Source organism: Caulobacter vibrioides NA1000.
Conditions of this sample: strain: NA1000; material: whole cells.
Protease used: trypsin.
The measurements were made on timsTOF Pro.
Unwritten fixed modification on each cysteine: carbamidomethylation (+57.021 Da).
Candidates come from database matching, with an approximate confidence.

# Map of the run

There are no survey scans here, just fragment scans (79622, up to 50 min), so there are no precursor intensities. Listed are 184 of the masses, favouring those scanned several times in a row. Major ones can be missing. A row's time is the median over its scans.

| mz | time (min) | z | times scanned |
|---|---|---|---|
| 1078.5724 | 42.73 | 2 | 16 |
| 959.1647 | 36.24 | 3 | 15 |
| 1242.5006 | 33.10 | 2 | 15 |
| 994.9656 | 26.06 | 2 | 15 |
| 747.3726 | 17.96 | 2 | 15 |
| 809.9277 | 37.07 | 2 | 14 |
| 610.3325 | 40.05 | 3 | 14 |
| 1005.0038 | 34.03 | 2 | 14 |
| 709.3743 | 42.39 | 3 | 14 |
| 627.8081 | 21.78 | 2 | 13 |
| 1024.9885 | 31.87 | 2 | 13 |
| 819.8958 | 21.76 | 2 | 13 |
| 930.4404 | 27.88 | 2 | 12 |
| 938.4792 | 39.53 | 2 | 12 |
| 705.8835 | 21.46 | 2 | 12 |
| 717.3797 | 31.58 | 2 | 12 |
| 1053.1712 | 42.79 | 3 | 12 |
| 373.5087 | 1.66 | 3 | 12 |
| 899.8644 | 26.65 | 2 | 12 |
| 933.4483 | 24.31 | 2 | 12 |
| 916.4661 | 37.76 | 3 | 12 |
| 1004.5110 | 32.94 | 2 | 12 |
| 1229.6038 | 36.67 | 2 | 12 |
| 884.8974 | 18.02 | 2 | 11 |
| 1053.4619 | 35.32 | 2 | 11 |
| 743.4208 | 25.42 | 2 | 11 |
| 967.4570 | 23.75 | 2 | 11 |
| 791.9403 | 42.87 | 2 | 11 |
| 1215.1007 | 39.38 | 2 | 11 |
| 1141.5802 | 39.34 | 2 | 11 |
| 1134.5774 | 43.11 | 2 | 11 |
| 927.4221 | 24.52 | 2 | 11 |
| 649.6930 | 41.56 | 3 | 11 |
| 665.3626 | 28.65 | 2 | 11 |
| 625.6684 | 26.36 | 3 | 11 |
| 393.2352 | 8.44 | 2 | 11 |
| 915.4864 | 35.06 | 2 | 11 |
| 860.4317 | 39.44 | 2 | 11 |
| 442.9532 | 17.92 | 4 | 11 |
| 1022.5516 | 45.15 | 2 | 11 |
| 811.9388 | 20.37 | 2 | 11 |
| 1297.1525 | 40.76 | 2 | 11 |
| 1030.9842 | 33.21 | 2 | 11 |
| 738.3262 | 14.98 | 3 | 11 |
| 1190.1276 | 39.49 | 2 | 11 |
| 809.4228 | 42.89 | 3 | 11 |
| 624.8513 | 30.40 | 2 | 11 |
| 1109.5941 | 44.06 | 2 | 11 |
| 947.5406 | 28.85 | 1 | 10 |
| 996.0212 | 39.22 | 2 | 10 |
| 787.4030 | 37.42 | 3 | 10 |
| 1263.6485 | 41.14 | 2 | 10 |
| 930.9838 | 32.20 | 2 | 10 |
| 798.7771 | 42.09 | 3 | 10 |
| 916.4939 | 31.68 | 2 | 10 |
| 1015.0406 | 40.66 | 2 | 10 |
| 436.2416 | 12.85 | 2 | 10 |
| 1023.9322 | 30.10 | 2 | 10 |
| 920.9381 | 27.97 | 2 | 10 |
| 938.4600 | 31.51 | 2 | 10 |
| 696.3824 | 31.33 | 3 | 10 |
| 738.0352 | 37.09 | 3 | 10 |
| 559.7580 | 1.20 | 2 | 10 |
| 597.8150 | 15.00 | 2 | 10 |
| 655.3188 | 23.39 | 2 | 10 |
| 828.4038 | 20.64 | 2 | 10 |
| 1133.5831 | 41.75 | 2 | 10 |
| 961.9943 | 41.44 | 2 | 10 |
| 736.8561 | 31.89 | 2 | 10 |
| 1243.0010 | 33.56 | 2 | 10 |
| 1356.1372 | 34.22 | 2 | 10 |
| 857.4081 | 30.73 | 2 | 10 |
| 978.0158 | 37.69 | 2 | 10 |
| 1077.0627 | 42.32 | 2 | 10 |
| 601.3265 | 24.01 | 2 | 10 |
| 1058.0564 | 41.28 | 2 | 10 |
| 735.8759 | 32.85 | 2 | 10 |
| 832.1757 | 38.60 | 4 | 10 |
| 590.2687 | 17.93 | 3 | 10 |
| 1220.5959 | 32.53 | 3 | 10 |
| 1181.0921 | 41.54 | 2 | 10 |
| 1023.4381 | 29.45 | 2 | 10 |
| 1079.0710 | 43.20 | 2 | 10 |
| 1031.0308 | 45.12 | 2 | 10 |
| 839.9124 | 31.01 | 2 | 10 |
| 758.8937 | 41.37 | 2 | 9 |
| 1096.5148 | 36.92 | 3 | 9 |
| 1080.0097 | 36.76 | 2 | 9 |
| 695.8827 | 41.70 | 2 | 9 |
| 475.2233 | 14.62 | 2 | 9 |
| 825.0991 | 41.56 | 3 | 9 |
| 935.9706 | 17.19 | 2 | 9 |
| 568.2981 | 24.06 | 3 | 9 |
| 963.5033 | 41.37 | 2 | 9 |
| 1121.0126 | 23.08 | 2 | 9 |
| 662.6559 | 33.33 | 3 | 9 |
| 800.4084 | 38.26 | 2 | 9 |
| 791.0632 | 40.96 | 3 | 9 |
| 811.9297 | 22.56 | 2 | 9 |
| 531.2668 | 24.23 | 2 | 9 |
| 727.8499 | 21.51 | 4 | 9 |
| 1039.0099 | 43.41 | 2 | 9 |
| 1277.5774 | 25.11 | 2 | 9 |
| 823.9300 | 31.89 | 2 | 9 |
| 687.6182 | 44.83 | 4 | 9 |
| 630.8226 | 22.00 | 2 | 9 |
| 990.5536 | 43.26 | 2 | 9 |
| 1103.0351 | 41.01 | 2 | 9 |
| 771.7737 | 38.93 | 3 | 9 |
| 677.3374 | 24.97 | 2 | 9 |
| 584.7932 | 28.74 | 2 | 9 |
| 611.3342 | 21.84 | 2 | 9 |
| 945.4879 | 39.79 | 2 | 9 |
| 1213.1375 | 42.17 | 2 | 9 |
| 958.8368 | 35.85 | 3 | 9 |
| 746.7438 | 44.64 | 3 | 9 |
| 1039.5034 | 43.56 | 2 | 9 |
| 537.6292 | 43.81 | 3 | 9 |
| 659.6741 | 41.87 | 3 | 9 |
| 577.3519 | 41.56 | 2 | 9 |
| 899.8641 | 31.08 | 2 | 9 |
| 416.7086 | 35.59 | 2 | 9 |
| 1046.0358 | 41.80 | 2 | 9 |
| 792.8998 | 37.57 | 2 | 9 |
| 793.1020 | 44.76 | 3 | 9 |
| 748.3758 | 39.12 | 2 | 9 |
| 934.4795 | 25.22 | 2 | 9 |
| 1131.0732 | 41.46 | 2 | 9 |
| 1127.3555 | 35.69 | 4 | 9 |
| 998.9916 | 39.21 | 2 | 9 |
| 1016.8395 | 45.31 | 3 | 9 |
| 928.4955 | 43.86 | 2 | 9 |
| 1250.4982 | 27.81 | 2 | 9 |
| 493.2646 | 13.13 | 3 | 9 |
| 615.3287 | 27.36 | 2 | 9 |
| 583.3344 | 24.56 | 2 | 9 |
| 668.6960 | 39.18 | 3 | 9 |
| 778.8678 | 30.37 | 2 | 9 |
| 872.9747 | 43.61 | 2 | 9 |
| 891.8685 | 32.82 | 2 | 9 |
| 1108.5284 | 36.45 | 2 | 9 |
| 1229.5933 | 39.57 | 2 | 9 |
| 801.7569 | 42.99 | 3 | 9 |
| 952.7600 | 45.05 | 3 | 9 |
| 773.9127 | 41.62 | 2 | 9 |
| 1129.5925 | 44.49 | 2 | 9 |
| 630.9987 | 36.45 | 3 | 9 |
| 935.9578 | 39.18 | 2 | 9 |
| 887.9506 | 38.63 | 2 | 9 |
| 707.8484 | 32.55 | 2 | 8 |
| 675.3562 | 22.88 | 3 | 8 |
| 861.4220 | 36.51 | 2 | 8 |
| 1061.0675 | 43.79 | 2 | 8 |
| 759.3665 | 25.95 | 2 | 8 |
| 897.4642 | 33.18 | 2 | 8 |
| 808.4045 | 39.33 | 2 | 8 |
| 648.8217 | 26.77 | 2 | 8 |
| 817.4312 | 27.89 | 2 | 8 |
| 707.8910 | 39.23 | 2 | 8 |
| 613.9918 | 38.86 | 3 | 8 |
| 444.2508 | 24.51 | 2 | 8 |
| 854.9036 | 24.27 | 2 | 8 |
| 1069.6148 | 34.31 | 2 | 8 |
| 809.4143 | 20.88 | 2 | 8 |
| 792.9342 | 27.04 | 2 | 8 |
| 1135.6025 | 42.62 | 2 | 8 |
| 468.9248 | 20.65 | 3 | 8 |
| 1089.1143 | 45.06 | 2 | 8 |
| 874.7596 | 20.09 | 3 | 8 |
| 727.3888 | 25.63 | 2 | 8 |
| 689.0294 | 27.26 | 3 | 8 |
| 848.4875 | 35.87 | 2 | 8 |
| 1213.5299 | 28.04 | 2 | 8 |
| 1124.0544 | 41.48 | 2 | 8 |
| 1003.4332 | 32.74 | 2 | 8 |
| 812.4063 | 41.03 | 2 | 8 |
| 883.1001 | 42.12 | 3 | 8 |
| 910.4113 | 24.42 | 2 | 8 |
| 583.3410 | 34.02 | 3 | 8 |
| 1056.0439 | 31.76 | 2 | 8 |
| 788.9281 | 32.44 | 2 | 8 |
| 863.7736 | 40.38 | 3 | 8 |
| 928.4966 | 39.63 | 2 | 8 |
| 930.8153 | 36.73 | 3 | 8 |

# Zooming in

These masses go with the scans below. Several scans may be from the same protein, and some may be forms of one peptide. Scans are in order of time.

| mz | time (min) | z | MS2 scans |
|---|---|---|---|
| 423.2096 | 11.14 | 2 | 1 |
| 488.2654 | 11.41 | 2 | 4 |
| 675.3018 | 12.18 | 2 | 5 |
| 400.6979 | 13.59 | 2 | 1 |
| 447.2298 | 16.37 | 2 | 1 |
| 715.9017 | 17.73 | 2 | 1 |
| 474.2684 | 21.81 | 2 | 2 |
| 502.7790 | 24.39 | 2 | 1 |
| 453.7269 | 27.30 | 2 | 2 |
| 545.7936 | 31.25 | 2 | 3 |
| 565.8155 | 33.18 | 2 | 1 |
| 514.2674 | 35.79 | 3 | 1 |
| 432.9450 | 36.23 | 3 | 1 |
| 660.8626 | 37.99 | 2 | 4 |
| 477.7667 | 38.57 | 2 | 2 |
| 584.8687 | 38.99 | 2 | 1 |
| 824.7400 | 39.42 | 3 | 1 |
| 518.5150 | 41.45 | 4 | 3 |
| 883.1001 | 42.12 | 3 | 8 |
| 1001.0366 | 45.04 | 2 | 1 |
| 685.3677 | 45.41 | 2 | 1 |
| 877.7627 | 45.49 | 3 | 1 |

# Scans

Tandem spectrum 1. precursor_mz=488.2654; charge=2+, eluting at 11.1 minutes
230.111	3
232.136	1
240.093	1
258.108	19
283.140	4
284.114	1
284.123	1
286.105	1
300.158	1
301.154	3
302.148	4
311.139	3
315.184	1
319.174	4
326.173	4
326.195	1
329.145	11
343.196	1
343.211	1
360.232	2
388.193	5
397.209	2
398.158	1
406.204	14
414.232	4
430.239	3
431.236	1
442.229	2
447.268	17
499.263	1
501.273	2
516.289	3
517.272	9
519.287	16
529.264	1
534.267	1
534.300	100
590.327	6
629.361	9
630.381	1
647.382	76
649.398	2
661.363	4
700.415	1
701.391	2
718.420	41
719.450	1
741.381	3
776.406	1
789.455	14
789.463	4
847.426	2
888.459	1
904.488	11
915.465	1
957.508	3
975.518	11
Leading candidate: ADAALSSGRK - 99%
From: Small ribosomal subunit protein uS19 (rpsS, B8H4D8)
Ions assigned: [(230.111, "a3"), (258.108, "b3"), (311.139, "b4-H2O"), (329.145, "b4"), (343.196, "internal AALS"), (343.211, "y3-NH3"), (360.232, "y3"), (388.193, "internal SSGR"), (406.204, "b9-H2O 2+"), (414.232, "a5"), (430.239, "y4-NH3"), (442.229, "b5"), (447.268, "y4"), (516.289, "y5-H2O"), (517.272, "y5-NH3"), (529.264, "b6"), (534.300, "y5"), (647.382, "y6"), (700.415, "y7-H2O"), (701.391, "y7-NH3"), (718.420, "y7"), (789.455, "y8"), (904.488, "y9"), (975.518, "prec")]

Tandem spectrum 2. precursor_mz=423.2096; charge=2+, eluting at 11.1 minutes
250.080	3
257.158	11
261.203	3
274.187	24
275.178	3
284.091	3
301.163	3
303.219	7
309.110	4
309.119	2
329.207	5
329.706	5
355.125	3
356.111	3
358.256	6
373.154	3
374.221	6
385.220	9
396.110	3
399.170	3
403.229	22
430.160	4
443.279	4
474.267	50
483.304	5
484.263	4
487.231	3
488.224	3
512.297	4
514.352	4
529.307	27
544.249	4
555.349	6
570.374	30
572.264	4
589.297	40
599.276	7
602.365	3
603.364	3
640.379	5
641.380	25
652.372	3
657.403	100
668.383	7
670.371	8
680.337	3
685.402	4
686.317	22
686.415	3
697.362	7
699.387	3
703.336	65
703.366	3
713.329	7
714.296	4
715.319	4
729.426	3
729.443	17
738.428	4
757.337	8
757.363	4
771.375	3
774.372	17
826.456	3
Leading candidate: AANDAEVR - 99%
From: Thioredoxin reductase (CCNA_03013, A0A0H3CAI8)
Ions assigned: [(257.158, "y2-NH3"), (274.187, "y2"), (355.125, "b4-NH3"), (385.220, "y3-H2O"), (403.229, "y3"), (474.267, "y4"), (572.264, "y5-NH3"), (589.297, "y5"), (686.317, "y6-NH3"), (703.336, "y6"), (774.372, "y7")]

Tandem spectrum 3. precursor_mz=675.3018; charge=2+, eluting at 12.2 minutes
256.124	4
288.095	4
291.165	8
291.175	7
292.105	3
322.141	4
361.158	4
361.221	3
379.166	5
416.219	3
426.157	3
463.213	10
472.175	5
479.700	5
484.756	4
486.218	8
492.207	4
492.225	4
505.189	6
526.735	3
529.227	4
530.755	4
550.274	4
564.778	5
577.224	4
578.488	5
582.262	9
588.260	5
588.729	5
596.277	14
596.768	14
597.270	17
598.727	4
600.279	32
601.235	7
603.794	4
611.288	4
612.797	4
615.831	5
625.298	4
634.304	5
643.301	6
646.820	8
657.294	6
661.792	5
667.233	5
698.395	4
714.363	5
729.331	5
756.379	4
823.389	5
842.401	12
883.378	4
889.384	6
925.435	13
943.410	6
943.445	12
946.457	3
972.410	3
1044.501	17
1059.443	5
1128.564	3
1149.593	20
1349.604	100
Leading candidate: SAM[+15.9949]TTEIHGDGSK - 99%
From: Thioredoxin reductase (CCNA_03013, A0A0H3CAI8)
Ions assigned: [(291.165, "y3"), (463.213, "y5"), (582.262, "y6-H2O"), (596.277, "y11 2+"), (600.279, "y6"), (643.301, "prec-CH4SO 2+"), (842.401, "y8"), (925.435, "y9-H2O"), (943.445, "y9"), (1044.501, "y10"), (1059.443, "b10"), (1349.604, "prec")]

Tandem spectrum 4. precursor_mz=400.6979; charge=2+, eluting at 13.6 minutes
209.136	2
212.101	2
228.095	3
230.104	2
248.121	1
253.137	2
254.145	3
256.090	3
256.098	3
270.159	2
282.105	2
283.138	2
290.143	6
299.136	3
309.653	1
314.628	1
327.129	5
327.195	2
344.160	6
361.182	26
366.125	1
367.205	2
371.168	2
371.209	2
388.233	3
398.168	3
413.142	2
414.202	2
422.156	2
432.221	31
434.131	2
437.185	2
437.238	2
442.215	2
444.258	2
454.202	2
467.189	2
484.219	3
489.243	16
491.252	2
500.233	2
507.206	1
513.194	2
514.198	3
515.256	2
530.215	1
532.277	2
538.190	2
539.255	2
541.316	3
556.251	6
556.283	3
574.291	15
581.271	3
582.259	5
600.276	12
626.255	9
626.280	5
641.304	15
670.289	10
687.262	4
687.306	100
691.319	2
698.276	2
Leading candidate: LDT[-18.0106]GAADR - 60% / LD[-18.0106]TGAADR - 30%
From: Thioredoxin reductase (CCNA_03013, A0A0H3CAI8)
Ions assigned (top candidate): [(283.138, "internal T[-18.0106]GAA"), (290.143, "y2"), (327.129, "internal DT[-18.0106]GA"), (344.160, "y7 2+"), (361.182, "y3"), (432.221, "y4"), (489.243, "y5"), (626.280, "b7"), (670.289, "y7-NH3"), (687.306, "y7")]

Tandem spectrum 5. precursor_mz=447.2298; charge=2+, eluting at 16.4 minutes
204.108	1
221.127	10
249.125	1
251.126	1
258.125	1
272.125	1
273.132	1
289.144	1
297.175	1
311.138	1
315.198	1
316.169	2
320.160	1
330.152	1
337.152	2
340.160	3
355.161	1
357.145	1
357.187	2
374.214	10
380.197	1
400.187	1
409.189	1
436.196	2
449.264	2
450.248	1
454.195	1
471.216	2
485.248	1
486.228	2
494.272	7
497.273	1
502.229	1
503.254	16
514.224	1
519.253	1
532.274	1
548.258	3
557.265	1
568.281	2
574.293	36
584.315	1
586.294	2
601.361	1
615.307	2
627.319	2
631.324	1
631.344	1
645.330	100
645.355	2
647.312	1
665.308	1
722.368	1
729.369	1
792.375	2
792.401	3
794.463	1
Leading candidate: TFAAEQAR - 99%
From: DUF883 domain-containing protein (CCNA_03579, A0A0H3CDR1)
Ions assigned: [(221.127, "a2"), (249.125, "b2"), (272.125, "internal AAE"), (320.160, "b3"), (357.187, "y3-NH3"), (374.214, "y3"), (485.248, "y4-H2O"), (486.228, "y4-NH3"), (502.229, "b5-H2O"), (503.254, "y4"), (557.265, "y5-NH3"), (574.293, "y5"), (627.319, "y6-H2O"), (645.330, "y6"), (792.401, "y7")]

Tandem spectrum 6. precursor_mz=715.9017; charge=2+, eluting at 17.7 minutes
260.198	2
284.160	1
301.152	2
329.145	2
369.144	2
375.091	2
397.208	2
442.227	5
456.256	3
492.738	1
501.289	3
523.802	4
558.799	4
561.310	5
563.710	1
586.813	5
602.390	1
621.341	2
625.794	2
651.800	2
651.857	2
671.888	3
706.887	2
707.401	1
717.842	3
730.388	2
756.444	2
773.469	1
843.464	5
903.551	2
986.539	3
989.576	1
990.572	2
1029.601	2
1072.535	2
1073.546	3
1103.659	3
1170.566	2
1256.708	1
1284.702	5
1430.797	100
Relative to scan 1, this peptide measures about 455.27 Da heavier. Shared peaks include that scan's b4 and b5. Shifted by that mass: that scan's y5 to 989.576 (y9 here).
Leading candidate: ADAALSSGRKDVIK - 90%
From: Small ribosomal subunit protein uS19 (rpsS, B8H4D8)
Ions assigned: [(260.198, "y2"), (301.152, "a4"), (329.145, "b4"), (442.227, "b5"), (602.390, "y5"), (706.887, "prec-H2O 2+"), (707.401, "prec-NH3 2+"), (989.576, "y9"), (1072.535, "b11"), (1284.702, "b13"), (1430.797, "prec")]

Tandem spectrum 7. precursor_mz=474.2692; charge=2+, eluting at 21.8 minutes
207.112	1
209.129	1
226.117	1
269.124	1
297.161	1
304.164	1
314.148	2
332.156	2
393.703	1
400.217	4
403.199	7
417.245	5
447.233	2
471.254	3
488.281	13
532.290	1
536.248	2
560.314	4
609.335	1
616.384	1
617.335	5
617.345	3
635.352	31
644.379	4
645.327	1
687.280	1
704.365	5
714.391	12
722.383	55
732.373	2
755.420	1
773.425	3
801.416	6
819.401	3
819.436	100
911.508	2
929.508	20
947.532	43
Leading candidate: KPSFAIER - 99%
From: Thioredoxin reductase (CCNA_03013, A0A0H3CAI8)
Ions assigned: [(209.129, "b2-NH3"), (304.164, "y2"), (400.217, "y3-NH3"), (403.199, "internal PSFA"), (417.245, "y3"), (471.254, "y4-NH3"), (488.281, "y4"), (616.384, "a6"), (617.345, "y5-H2O"), (635.352, "y5"), (644.379, "b6"), (645.327, "internal PSFAIE"), (704.365, "y6-H2O"), (722.383, "y6"), (755.420, "b7-H2O"), (773.425, "b7"), (801.416, "y7-H2O"), (819.436, "y7"), (947.532, "prec")]

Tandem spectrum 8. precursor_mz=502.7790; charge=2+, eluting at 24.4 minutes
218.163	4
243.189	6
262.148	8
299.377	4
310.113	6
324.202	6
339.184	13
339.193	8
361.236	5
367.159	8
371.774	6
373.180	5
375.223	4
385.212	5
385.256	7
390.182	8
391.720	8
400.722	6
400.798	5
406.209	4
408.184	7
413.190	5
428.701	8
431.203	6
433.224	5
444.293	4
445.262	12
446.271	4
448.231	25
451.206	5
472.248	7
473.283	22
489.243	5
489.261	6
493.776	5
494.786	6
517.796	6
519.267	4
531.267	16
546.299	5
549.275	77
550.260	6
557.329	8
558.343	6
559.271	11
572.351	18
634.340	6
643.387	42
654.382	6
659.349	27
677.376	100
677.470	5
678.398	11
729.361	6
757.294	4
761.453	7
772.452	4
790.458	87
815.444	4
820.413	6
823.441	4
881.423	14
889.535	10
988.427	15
Leading candidate: DVIKTWSR - 99%
From: Small ribosomal subunit protein uS19 (rpsS, B8H4D8)
Ions assigned: [(262.148, "y2"), (339.193, "y5 2+"), (431.203, "y3-NH3"), (445.262, "y7 2+"), (448.231, "y3"), (493.776, "prec-H2O 2+"), (531.267, "y4-H2O"), (549.275, "y4"), (557.329, "b5"), (677.376, "y5"), (772.452, "y6-H2O"), (790.458, "y6"), (889.535, "y7")]

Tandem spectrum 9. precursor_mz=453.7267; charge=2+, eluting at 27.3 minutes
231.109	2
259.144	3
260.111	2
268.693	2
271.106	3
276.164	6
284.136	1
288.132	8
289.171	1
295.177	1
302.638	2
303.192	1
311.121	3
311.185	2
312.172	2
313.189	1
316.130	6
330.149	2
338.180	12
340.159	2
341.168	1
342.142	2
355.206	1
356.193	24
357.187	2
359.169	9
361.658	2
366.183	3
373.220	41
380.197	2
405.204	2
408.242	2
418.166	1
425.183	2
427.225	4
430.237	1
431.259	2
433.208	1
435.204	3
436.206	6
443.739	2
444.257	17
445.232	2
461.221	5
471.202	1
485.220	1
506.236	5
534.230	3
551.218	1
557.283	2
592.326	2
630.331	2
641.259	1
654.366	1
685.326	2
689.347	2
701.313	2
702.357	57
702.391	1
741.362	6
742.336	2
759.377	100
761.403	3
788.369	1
Leading candidate: FGE[-18.0106]FAPTR - 90%
From: Small ribosomal subunit protein uS19 (rpsS, B8H4D8)
Ions assigned: [(259.144, "y2-NH3"), (276.164, "y2"), (288.132, "a3"), (316.130, "b3"), (355.206, "y3-H2O"), (356.193, "y3-NH3"), (373.220, "y3"), (380.197, "y7 2+"), (427.225, "y4-NH3"), (444.257, "y4"), (506.236, "a5"), (534.230, "b5"), (685.326, "y6-NH3"), (702.357, "y6"), (741.362, "y7-H2O"), (759.377, "y7")]

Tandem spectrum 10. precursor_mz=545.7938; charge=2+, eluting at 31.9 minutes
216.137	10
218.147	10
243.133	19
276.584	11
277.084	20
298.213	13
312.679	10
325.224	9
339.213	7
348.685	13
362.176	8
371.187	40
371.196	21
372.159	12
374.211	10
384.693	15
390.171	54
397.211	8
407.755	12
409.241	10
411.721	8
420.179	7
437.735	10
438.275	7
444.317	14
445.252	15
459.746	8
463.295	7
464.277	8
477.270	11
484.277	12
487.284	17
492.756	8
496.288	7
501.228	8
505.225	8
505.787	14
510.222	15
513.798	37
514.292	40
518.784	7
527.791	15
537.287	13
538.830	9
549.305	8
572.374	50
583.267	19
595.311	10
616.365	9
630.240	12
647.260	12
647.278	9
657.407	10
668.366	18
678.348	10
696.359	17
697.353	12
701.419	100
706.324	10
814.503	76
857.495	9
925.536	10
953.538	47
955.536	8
Leading candidate: M[+15.9949]EIEQILAK - 99%
From: Thioredoxin reductase (CCNA_03013, A0A0H3CAI8)
Ions assigned: [(218.147, "y2"), (277.084, "b2"), (298.213, "internal ILA"), (362.176, "a3"), (372.159, "b3-H2O"), (390.171, "b3"), (407.755, "y7 2+"), (444.317, "y4"), (484.277, "internal IEQI"), (513.798, "prec-CH4SO 2+"), (537.287, "prec-NH3 2+"), (572.374, "y5"), (630.240, "b5-NH3"), (647.278, "b5"), (696.359, "b6-CH4SO"), (701.419, "y6"), (814.503, "y7"), (925.536, "y8-H2O")]

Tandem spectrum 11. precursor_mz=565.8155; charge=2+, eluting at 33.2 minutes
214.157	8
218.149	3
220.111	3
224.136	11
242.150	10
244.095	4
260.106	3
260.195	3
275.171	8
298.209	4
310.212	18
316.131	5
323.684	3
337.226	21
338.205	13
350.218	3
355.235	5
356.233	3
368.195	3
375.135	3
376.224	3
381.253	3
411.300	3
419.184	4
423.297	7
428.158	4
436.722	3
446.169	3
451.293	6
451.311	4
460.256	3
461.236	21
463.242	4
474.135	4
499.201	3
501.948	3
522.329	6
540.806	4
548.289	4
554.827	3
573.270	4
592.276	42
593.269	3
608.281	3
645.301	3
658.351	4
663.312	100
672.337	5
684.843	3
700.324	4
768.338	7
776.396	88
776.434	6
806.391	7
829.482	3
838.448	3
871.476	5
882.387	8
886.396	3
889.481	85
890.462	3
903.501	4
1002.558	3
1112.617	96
Leading candidate: QIIIAMGEGAK - 99%
From: Thioredoxin reductase (CCNA_03013, A0A0H3CAI8)
Ions assigned: [(214.157, "a2"), (218.149, "y2"), (224.136, "b2-H2O"), (242.150, "b2"), (260.106, "internal AMG"), (275.171, "y3"), (337.226, "b3-H2O"), (338.205, "b3-NH3"), (355.235, "b3"), (375.135, "internal MGEG"), (451.293, "b4-NH3"), (461.236, "y5"), (522.329, "b5-NH3"), (592.276, "y6"), (645.301, "y7-H2O"), (663.312, "y7"), (776.396, "y8"), (838.448, "b8-H2O"), (871.476, "y9-H2O"), (889.481, "y9"), (1002.558, "y10")]

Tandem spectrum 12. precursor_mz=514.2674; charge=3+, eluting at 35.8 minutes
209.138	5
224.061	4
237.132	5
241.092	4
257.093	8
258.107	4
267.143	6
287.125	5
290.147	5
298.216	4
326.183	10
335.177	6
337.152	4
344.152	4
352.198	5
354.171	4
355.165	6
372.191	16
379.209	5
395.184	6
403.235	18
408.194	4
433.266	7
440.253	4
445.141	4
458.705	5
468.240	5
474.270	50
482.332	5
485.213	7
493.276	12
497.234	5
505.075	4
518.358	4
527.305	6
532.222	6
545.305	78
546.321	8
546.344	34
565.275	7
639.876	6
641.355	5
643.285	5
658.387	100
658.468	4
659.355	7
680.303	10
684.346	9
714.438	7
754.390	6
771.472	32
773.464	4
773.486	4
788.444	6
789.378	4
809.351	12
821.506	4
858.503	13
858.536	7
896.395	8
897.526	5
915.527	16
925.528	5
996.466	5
Leading candidate: HVPVLVSEDMVGMK - 90%
From: Small ribosomal subunit protein uS19 (rpsS, B8H4D8)
Ions assigned: [(209.138, "a2"), (237.132, "b2"), (335.177, "y3"), (546.344, "b5"), (565.275, "y5"), (680.303, "y6"), (714.438, "b7-H2O"), (809.351, "y7"), (896.395, "y8")]

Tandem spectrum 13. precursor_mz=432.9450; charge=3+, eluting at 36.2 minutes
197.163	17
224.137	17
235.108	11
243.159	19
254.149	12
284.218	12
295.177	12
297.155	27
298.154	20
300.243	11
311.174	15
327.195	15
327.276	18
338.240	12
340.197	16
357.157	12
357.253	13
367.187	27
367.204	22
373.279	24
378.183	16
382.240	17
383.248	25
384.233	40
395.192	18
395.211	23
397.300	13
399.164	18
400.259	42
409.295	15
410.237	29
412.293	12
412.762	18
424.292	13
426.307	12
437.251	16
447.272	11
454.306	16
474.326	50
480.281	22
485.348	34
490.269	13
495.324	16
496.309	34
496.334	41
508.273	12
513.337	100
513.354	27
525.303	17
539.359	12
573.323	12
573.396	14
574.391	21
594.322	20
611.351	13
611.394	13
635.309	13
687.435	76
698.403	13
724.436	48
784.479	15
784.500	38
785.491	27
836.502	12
Leading candidate: KLASLPNVTIIK - 99%
From: Thioredoxin reductase (CCNA_03013, A0A0H3CAI8)
Ions assigned: [(373.279, "y3"), (382.240, "b4-H2O"), (384.233, "y7-NH3 2+"), (400.259, "b4"), (474.326, "y4"), (495.324, "b5-H2O"), (496.309, "b5-NH3"), (513.337, "b5"), (525.303, "internal PNVTI"), (573.396, "y5"), (687.435, "y6"), (724.436, "b7"), (784.500, "y7")]

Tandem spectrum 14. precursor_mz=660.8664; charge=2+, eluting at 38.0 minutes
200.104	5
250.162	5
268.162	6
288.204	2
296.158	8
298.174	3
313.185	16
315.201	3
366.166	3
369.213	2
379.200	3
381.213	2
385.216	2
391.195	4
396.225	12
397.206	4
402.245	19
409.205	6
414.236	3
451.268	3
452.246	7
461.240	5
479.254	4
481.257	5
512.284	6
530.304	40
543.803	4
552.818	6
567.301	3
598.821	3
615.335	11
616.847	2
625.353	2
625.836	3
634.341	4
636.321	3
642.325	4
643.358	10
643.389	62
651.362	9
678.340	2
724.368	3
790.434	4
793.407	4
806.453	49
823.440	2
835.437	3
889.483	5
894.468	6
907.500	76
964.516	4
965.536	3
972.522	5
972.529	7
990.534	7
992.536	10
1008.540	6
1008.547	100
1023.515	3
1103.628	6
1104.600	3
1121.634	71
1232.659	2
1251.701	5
Leading candidate: AQLTTYLQNLR - 99%
From: Thioredoxin reductase (CCNA_03013, A0A0H3CAI8)
Ions assigned: [(200.104, "b2"), (288.204, "y2"), (296.158, "b3-NH3"), (313.185, "b3"), (366.166, "internal TTY"), (385.216, "y3-NH3"), (396.225, "b4-H2O"), (397.206, "b4-NH3"), (402.245, "y3"), (414.236, "b4"), (479.254, "internal LTTY"), (530.304, "y4"), (616.847, "y10-NH3 2+"), (625.353, "y10 2+"), (643.389, "y5"), (678.340, "b6"), (806.453, "y6"), (889.483, "y7-H2O"), (907.500, "y7"), (990.534, "y8-H2O"), (1008.547, "y8"), (1103.628, "y9-H2O"), (1104.600, "y9-NH3"), (1121.634, "y9"), (1232.659, "y10-NH3")]

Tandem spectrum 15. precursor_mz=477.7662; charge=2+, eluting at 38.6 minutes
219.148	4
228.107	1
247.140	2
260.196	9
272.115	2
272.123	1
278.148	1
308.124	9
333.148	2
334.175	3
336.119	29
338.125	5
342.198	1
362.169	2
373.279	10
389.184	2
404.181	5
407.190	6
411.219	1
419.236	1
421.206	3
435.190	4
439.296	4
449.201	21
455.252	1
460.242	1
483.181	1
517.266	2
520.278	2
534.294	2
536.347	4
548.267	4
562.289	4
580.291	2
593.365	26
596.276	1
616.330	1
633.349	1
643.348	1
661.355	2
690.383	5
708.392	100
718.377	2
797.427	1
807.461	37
Leading candidate: FVDGYLLK - 99%
From: Small ribosomal subunit protein uS19 (rpsS, B8H4D8)
Ions assigned: [(219.148, "a2"), (247.140, "b2"), (260.196, "y2"), (272.123, "internal VDG"), (334.175, "a3"), (336.119, "internal DGY"), (362.169, "b3"), (373.279, "y3"), (449.201, "internal DGYL"), (536.347, "y4"), (593.365, "y5"), (690.383, "y6-H2O"), (708.392, "y6"), (807.461, "y7")]

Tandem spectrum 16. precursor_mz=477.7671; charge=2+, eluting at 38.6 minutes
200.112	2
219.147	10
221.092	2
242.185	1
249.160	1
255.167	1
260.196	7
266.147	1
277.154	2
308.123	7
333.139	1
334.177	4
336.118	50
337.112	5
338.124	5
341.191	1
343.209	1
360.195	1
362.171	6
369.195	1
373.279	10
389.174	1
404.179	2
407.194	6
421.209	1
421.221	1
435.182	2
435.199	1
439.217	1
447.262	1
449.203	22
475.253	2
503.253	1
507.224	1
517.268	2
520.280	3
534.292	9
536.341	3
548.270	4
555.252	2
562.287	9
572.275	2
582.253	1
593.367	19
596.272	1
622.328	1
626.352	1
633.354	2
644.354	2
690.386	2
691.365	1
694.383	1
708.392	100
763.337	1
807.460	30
The same precursor as scan 15 and at about the same time. The peaks in common include scan 15's b3, y2, y3, y4, y5, y6 and y7.
Leading candidate: FVDGYLLK - 99%
From: Small ribosomal subunit protein uS19 (rpsS, B8H4D8)
Ions assigned: [(219.147, "a2"), (221.092, "internal GY"), (242.185, "y2-H2O"), (249.160, "internal YL-CO"), (260.196, "y2"), (277.154, "internal YL"), (334.177, "a3"), (336.118, "internal DGY"), (362.171, "b3"), (373.279, "y3"), (447.262, "internal GYLL"), (449.203, "internal DGYL"), (536.341, "y4"), (582.253, "b5"), (593.367, "y5"), (690.386, "y6-H2O"), (691.365, "y6-NH3"), (708.392, "y6"), (807.460, "y7")]

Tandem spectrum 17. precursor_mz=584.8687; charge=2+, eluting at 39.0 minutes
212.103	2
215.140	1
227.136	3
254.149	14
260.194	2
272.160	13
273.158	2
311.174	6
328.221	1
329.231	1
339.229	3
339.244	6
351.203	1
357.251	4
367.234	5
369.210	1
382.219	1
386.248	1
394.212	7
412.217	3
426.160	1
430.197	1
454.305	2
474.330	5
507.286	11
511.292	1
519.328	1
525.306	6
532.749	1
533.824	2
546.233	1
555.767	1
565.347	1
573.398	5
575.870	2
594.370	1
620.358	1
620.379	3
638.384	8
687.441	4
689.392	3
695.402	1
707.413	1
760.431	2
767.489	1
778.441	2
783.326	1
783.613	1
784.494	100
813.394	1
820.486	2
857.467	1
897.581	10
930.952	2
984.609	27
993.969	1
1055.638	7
Compared with scan 13, this peptide measures about 128.09 Da lighter. Recurring here: scan 13's y4, y5, y6 and y7.
Leading candidate: LASLPNVTIIK - 99%
From: Thioredoxin reductase (CCNA_03013, A0A0H3CAI8)
Ions assigned: [(212.103, "internal PN"), (215.140, "internal TI"), (254.149, "b3-H2O"), (260.194, "y2"), (272.160, "b3"), (311.174, "internal PNV"), (328.221, "internal TII"), (367.234, "b4-H2O"), (369.210, "internal ASLP"), (412.217, "internal SLPN"), (474.330, "y4"), (519.328, "y10-H2O 2+"), (525.306, "internal PNVTI"), (573.398, "y5"), (575.870, "prec-H2O 2+"), (638.384, "internal PNVTII"), (687.441, "y6"), (695.402, "b7"), (778.441, "b8-H2O"), (784.494, "y7"), (897.581, "y8"), (984.609, "y9"), (1055.638, "y10")]

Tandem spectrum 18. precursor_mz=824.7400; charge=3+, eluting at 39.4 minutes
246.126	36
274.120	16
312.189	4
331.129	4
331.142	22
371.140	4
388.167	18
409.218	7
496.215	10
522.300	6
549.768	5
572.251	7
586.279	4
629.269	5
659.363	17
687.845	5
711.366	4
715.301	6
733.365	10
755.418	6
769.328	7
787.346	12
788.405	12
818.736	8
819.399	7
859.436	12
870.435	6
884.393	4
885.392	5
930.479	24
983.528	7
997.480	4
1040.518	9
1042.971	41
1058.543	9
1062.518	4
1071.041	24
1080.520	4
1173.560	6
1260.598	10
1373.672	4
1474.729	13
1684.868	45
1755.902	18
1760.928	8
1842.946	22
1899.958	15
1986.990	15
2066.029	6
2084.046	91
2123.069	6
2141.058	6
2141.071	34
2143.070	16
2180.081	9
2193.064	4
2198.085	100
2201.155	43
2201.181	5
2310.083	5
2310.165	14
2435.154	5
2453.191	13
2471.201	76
Leading candidate: unassigned
Some peaks fit a peptide that may have been co-isolated: CLGGPSGSAPITISDQAAEHIFSR, charge 3, m/z 824.41; its peaks: b2 274.120, b3 331.142, b4 388.167, y3 409.218, y4 522.300, b6 572.251, b7 629.269, y5 659.363, y6 788.405, y7 859.436, b10 884.393, y8 930.479, b11 997.480, y9 1058.543, y10 1173.560, y11 1260.598, y12 1373.672, y13 1474.729, y15 1684.868, y16 1755.902, y17 1842.946, y18 1899.958, y19 1986.990, y20 2084.046, y21 2141.058, y22 2198.085

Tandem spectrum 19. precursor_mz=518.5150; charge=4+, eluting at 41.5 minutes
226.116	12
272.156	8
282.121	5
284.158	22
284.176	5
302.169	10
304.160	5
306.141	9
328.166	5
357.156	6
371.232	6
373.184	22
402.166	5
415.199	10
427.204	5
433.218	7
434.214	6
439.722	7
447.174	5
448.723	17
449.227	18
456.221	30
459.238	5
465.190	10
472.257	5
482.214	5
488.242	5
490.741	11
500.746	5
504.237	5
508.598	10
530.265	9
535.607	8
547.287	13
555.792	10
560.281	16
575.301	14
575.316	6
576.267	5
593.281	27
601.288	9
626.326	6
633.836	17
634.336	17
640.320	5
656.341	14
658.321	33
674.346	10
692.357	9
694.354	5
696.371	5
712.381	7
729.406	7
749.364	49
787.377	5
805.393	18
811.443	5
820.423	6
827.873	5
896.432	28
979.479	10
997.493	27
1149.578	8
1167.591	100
Leading candidate: STIMPQFVGLTFGVHN[+0.9840]GHK - 95%
From: Small ribosomal subunit protein uS19 (rpsS, B8H4D8)
Ions assigned: [(284.158, "b3-H2O"), (284.176, "y2"), (302.169, "b3"), (371.232, "internal VGLT"), (415.199, "b4-H2O"), (433.218, "b4"), (447.174, "internal HN[+0.9840]GH"), (448.723, "y8 2+"), (449.227, "y8 2+ 13C"), (456.221, "y4"), (472.257, "internal PQFV"), (490.741, "y9-NH3 2+"), (530.265, "b5"), (555.792, "y10 2+"), (575.301, "y11-H2O 2+"), (593.281, "y5"), (633.836, "y12 2+"), (634.336, "y12 2+ 13C"), (640.320, "b6-H2O"), (658.321, "b6"), (692.357, "y6"), (749.364, "y7"), (787.377, "b7-H2O"), (805.393, "b7"), (896.432, "y8"), (979.479, "y9-H2O"), (997.493, "y9"), (1149.578, "y11-H2O"), (1167.591, "y11")]

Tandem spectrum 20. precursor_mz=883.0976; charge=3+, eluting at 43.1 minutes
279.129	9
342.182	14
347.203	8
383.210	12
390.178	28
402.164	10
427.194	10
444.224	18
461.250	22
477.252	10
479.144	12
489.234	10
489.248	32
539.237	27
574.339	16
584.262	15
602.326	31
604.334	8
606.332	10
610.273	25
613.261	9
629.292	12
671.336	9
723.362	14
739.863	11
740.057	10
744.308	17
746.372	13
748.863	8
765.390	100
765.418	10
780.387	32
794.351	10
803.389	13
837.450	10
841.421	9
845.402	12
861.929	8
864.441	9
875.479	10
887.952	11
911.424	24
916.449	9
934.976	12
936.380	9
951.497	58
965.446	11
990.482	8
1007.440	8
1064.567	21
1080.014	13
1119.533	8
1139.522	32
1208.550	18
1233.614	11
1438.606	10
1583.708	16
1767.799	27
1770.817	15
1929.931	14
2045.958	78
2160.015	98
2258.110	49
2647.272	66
Leading candidate: FGGQVLDTM[+15.9949]DIENFISVPHTEGPK - 90%
From: Thioredoxin reductase (CCNA_03013, A0A0H3CAI8)
Ions assigned: [(390.178, "b4"), (461.250, "a5"), (479.144, "internal DTM[+15.9949]D"), (489.248, "b5"), (574.339, "a6"), (602.326, "b6"), (606.332, "y11 2+"), (765.390, "y7"), (951.497, "y9"), (965.446, "b9"), (1064.567, "y10"), (1080.014, "y19 2+"), (1583.708, "b14"), (2045.958, "y18"), (2258.110, "y20"), (2647.272, "prec")]

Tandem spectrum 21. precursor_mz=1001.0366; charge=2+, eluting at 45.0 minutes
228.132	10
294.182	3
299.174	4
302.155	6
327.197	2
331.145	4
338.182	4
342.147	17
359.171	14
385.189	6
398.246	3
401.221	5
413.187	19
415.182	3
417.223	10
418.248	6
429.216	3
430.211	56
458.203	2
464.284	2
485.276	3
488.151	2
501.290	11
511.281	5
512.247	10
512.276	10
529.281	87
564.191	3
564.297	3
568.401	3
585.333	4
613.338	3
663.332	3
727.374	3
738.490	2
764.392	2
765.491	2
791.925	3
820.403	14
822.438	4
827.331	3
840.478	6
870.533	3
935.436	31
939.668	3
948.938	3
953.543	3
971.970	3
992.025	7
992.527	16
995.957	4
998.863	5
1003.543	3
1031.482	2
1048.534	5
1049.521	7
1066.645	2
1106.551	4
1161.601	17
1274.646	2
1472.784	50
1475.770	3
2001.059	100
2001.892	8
Leading candidate: QVMAVPTILLN[+0.9840]GQAFGQGR - 99%
From: Thioredoxin reductase (CCNA_03013, A0A0H3CAI8)
Ions assigned: [(228.132, "b2"), (302.155, "internal VMA"), (342.147, "b3-NH3"), (359.171, "b3"), (401.221, "internal VMAV"), (413.187, "b4-NH3"), (417.223, "y4"), (430.211, "b4"), (512.247, "b5-NH3"), (529.281, "b5"), (564.297, "y5"), (727.374, "b7"), (820.403, "y8"), (822.438, "b8-H2O"), (840.478, "b8"), (935.436, "y9"), (953.543, "b9"), (992.025, "prec-H2O 2+"), (992.527, "prec-NH3 2+"), (1031.482, "y10-NH3"), (1048.534, "y10"), (1066.645, "b10"), (1161.601, "y11"), (1472.784, "y14"), (2001.059, "prec")]

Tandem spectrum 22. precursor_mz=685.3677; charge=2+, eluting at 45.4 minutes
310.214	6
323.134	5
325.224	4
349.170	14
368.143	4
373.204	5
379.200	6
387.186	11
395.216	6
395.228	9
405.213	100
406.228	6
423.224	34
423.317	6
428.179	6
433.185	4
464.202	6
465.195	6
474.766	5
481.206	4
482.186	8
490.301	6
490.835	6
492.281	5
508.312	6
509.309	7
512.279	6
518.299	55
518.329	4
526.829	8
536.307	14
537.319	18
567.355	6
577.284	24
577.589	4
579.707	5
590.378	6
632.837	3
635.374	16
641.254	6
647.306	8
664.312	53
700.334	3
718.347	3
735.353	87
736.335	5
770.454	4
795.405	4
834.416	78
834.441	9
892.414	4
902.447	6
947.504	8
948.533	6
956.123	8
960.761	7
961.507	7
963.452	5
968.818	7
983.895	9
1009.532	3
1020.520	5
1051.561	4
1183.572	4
Leading candidate: [-17.0265]-QPITLVASLDDSK - 99%
From: Thioredoxin reductase (CCNA_03013, A0A0H3CAI8)
Ions assigned: [(349.170, "y3"), (387.186, "internal ASLD"), (395.228, "a4"), (405.213, "b4-H2O"), (423.224, "b4"), (464.202, "y4"), (508.312, "a5"), (518.299, "b5-H2O"), (536.307, "b5"), (577.284, "y5"), (635.374, "b6"), (664.312, "y6"), (735.353, "y7"), (834.416, "y8"), (947.504, "y9")]

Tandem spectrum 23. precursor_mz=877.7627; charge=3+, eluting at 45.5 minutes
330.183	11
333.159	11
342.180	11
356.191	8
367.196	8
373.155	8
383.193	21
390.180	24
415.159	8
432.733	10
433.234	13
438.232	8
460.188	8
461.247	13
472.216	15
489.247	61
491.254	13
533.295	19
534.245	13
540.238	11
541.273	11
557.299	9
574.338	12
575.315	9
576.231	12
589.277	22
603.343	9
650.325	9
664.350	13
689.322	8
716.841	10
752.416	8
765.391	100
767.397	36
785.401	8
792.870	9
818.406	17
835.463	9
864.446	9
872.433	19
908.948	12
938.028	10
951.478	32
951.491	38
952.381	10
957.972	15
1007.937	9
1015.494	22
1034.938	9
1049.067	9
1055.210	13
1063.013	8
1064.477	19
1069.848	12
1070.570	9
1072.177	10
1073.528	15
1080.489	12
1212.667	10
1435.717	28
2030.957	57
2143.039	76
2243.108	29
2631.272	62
Relative to scan 20, this peptide measures about 16.00 Da lighter. Recurring here: that scan's b4, b5, y7 and y9.
Leading candidate: FGGQVLDTMDIENFISVPHTEGPK - 90%
From: Thioredoxin reductase (CCNA_03013, A0A0H3CAI8)
Ions assigned: [(342.180, "internal GGQV"), (373.155, "b4-NH3"), (383.193, "y7 2+"), (390.180, "b4"), (432.733, "y8 2+"), (472.216, "b5-NH3"), (489.247, "b5"), (650.325, "y6-H2O"), (765.391, "y7"), (818.406, "b8"), (951.491, "y9"), (957.972, "y17 2+"), (1015.494, "y18 2+"), (1063.013, "y19-H2O 2+"), (1064.477, "b10"), (2143.039, "y19"), (2631.272, "prec")]

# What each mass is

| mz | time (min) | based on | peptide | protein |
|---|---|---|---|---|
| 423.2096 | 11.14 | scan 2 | AANDAEVR | Thioredoxin reductase (A0A0H3CAI8) |
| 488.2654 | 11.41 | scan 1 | ADAALSSGRK | rpsS |
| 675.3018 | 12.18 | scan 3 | SAM[+15.9949]TTEIHGDGSK | Thioredoxin reductase (A0A0H3CAI8) |
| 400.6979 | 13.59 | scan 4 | LDT[-18.0106]GAADR (site uncertain) | Thioredoxin reductase (A0A0H3CAI8) |
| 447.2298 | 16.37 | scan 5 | TFAAEQAR | DUF883 domain-containing protein (A0A0H3CDR1) |
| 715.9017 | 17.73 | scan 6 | ADAALSSGRKDVIK | rpsS |
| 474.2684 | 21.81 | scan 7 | KPSFAIER | Thioredoxin reductase (A0A0H3CAI8) |
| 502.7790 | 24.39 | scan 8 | DVIKTWSR | rpsS |
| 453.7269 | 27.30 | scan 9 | FGE[-18.0106]FAPTR | rpsS |
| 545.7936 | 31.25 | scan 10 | M[+15.9949]EIEQILAK | Thioredoxin reductase (A0A0H3CAI8) |
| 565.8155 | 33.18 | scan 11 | QIIIAMGEGAK | Thioredoxin reductase (A0A0H3CAI8) |
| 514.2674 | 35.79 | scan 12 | HVPVLVSEDMVGMK | rpsS |
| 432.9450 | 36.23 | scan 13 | KLASLPNVTIIK | Thioredoxin reductase (A0A0H3CAI8) |
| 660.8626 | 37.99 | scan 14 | AQLTTYLQNLR | Thioredoxin reductase (A0A0H3CAI8) |
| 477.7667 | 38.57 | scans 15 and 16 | FVDGYLLK | rpsS |
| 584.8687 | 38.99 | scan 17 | LASLPNVTIIK | Thioredoxin reductase (A0A0H3CAI8) |
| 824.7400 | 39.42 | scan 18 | unknown | - |
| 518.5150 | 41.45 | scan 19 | STIMPQFVGLTFGVHN[+0.9840]GHK | rpsS |
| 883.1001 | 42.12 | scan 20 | FGGQVLDTM[+15.9949]DIENFISVPHTEGPK | Thioredoxin reductase (A0A0H3CAI8) |
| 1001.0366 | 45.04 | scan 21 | QVMAVPTILLN[+0.9840]GQAFGQGR | Thioredoxin reductase (A0A0H3CAI8) |
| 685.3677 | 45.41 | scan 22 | [-17.0265]-QPITLVASLDDSK | Thioredoxin reductase (A0A0H3CAI8) |
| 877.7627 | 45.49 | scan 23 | FGGQVLDTMDIENFISVPHTEGPK | Thioredoxin reductase (A0A0H3CAI8) |

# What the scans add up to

- Scans 1, 6, 8, 9, 12, 15, 16 and 19: 7 peptides of Small ribosomal subunit protein uS19 (rpsS, B8H4D8). These scans cover residues 10-17, 19-36 and 38-78 of its 92 residues.
- Scans 2, 3, 4, 7, 10, 11, 13, 14, 17, 20, 21, 22 and 23: 12 peptides of Thioredoxin reductase (CCNA_03013, A0A0H3CAI8). These scans cover residues 8-31, 61-76, 166-201, 244-267, 398-422 and 496-506 of its 527 residues.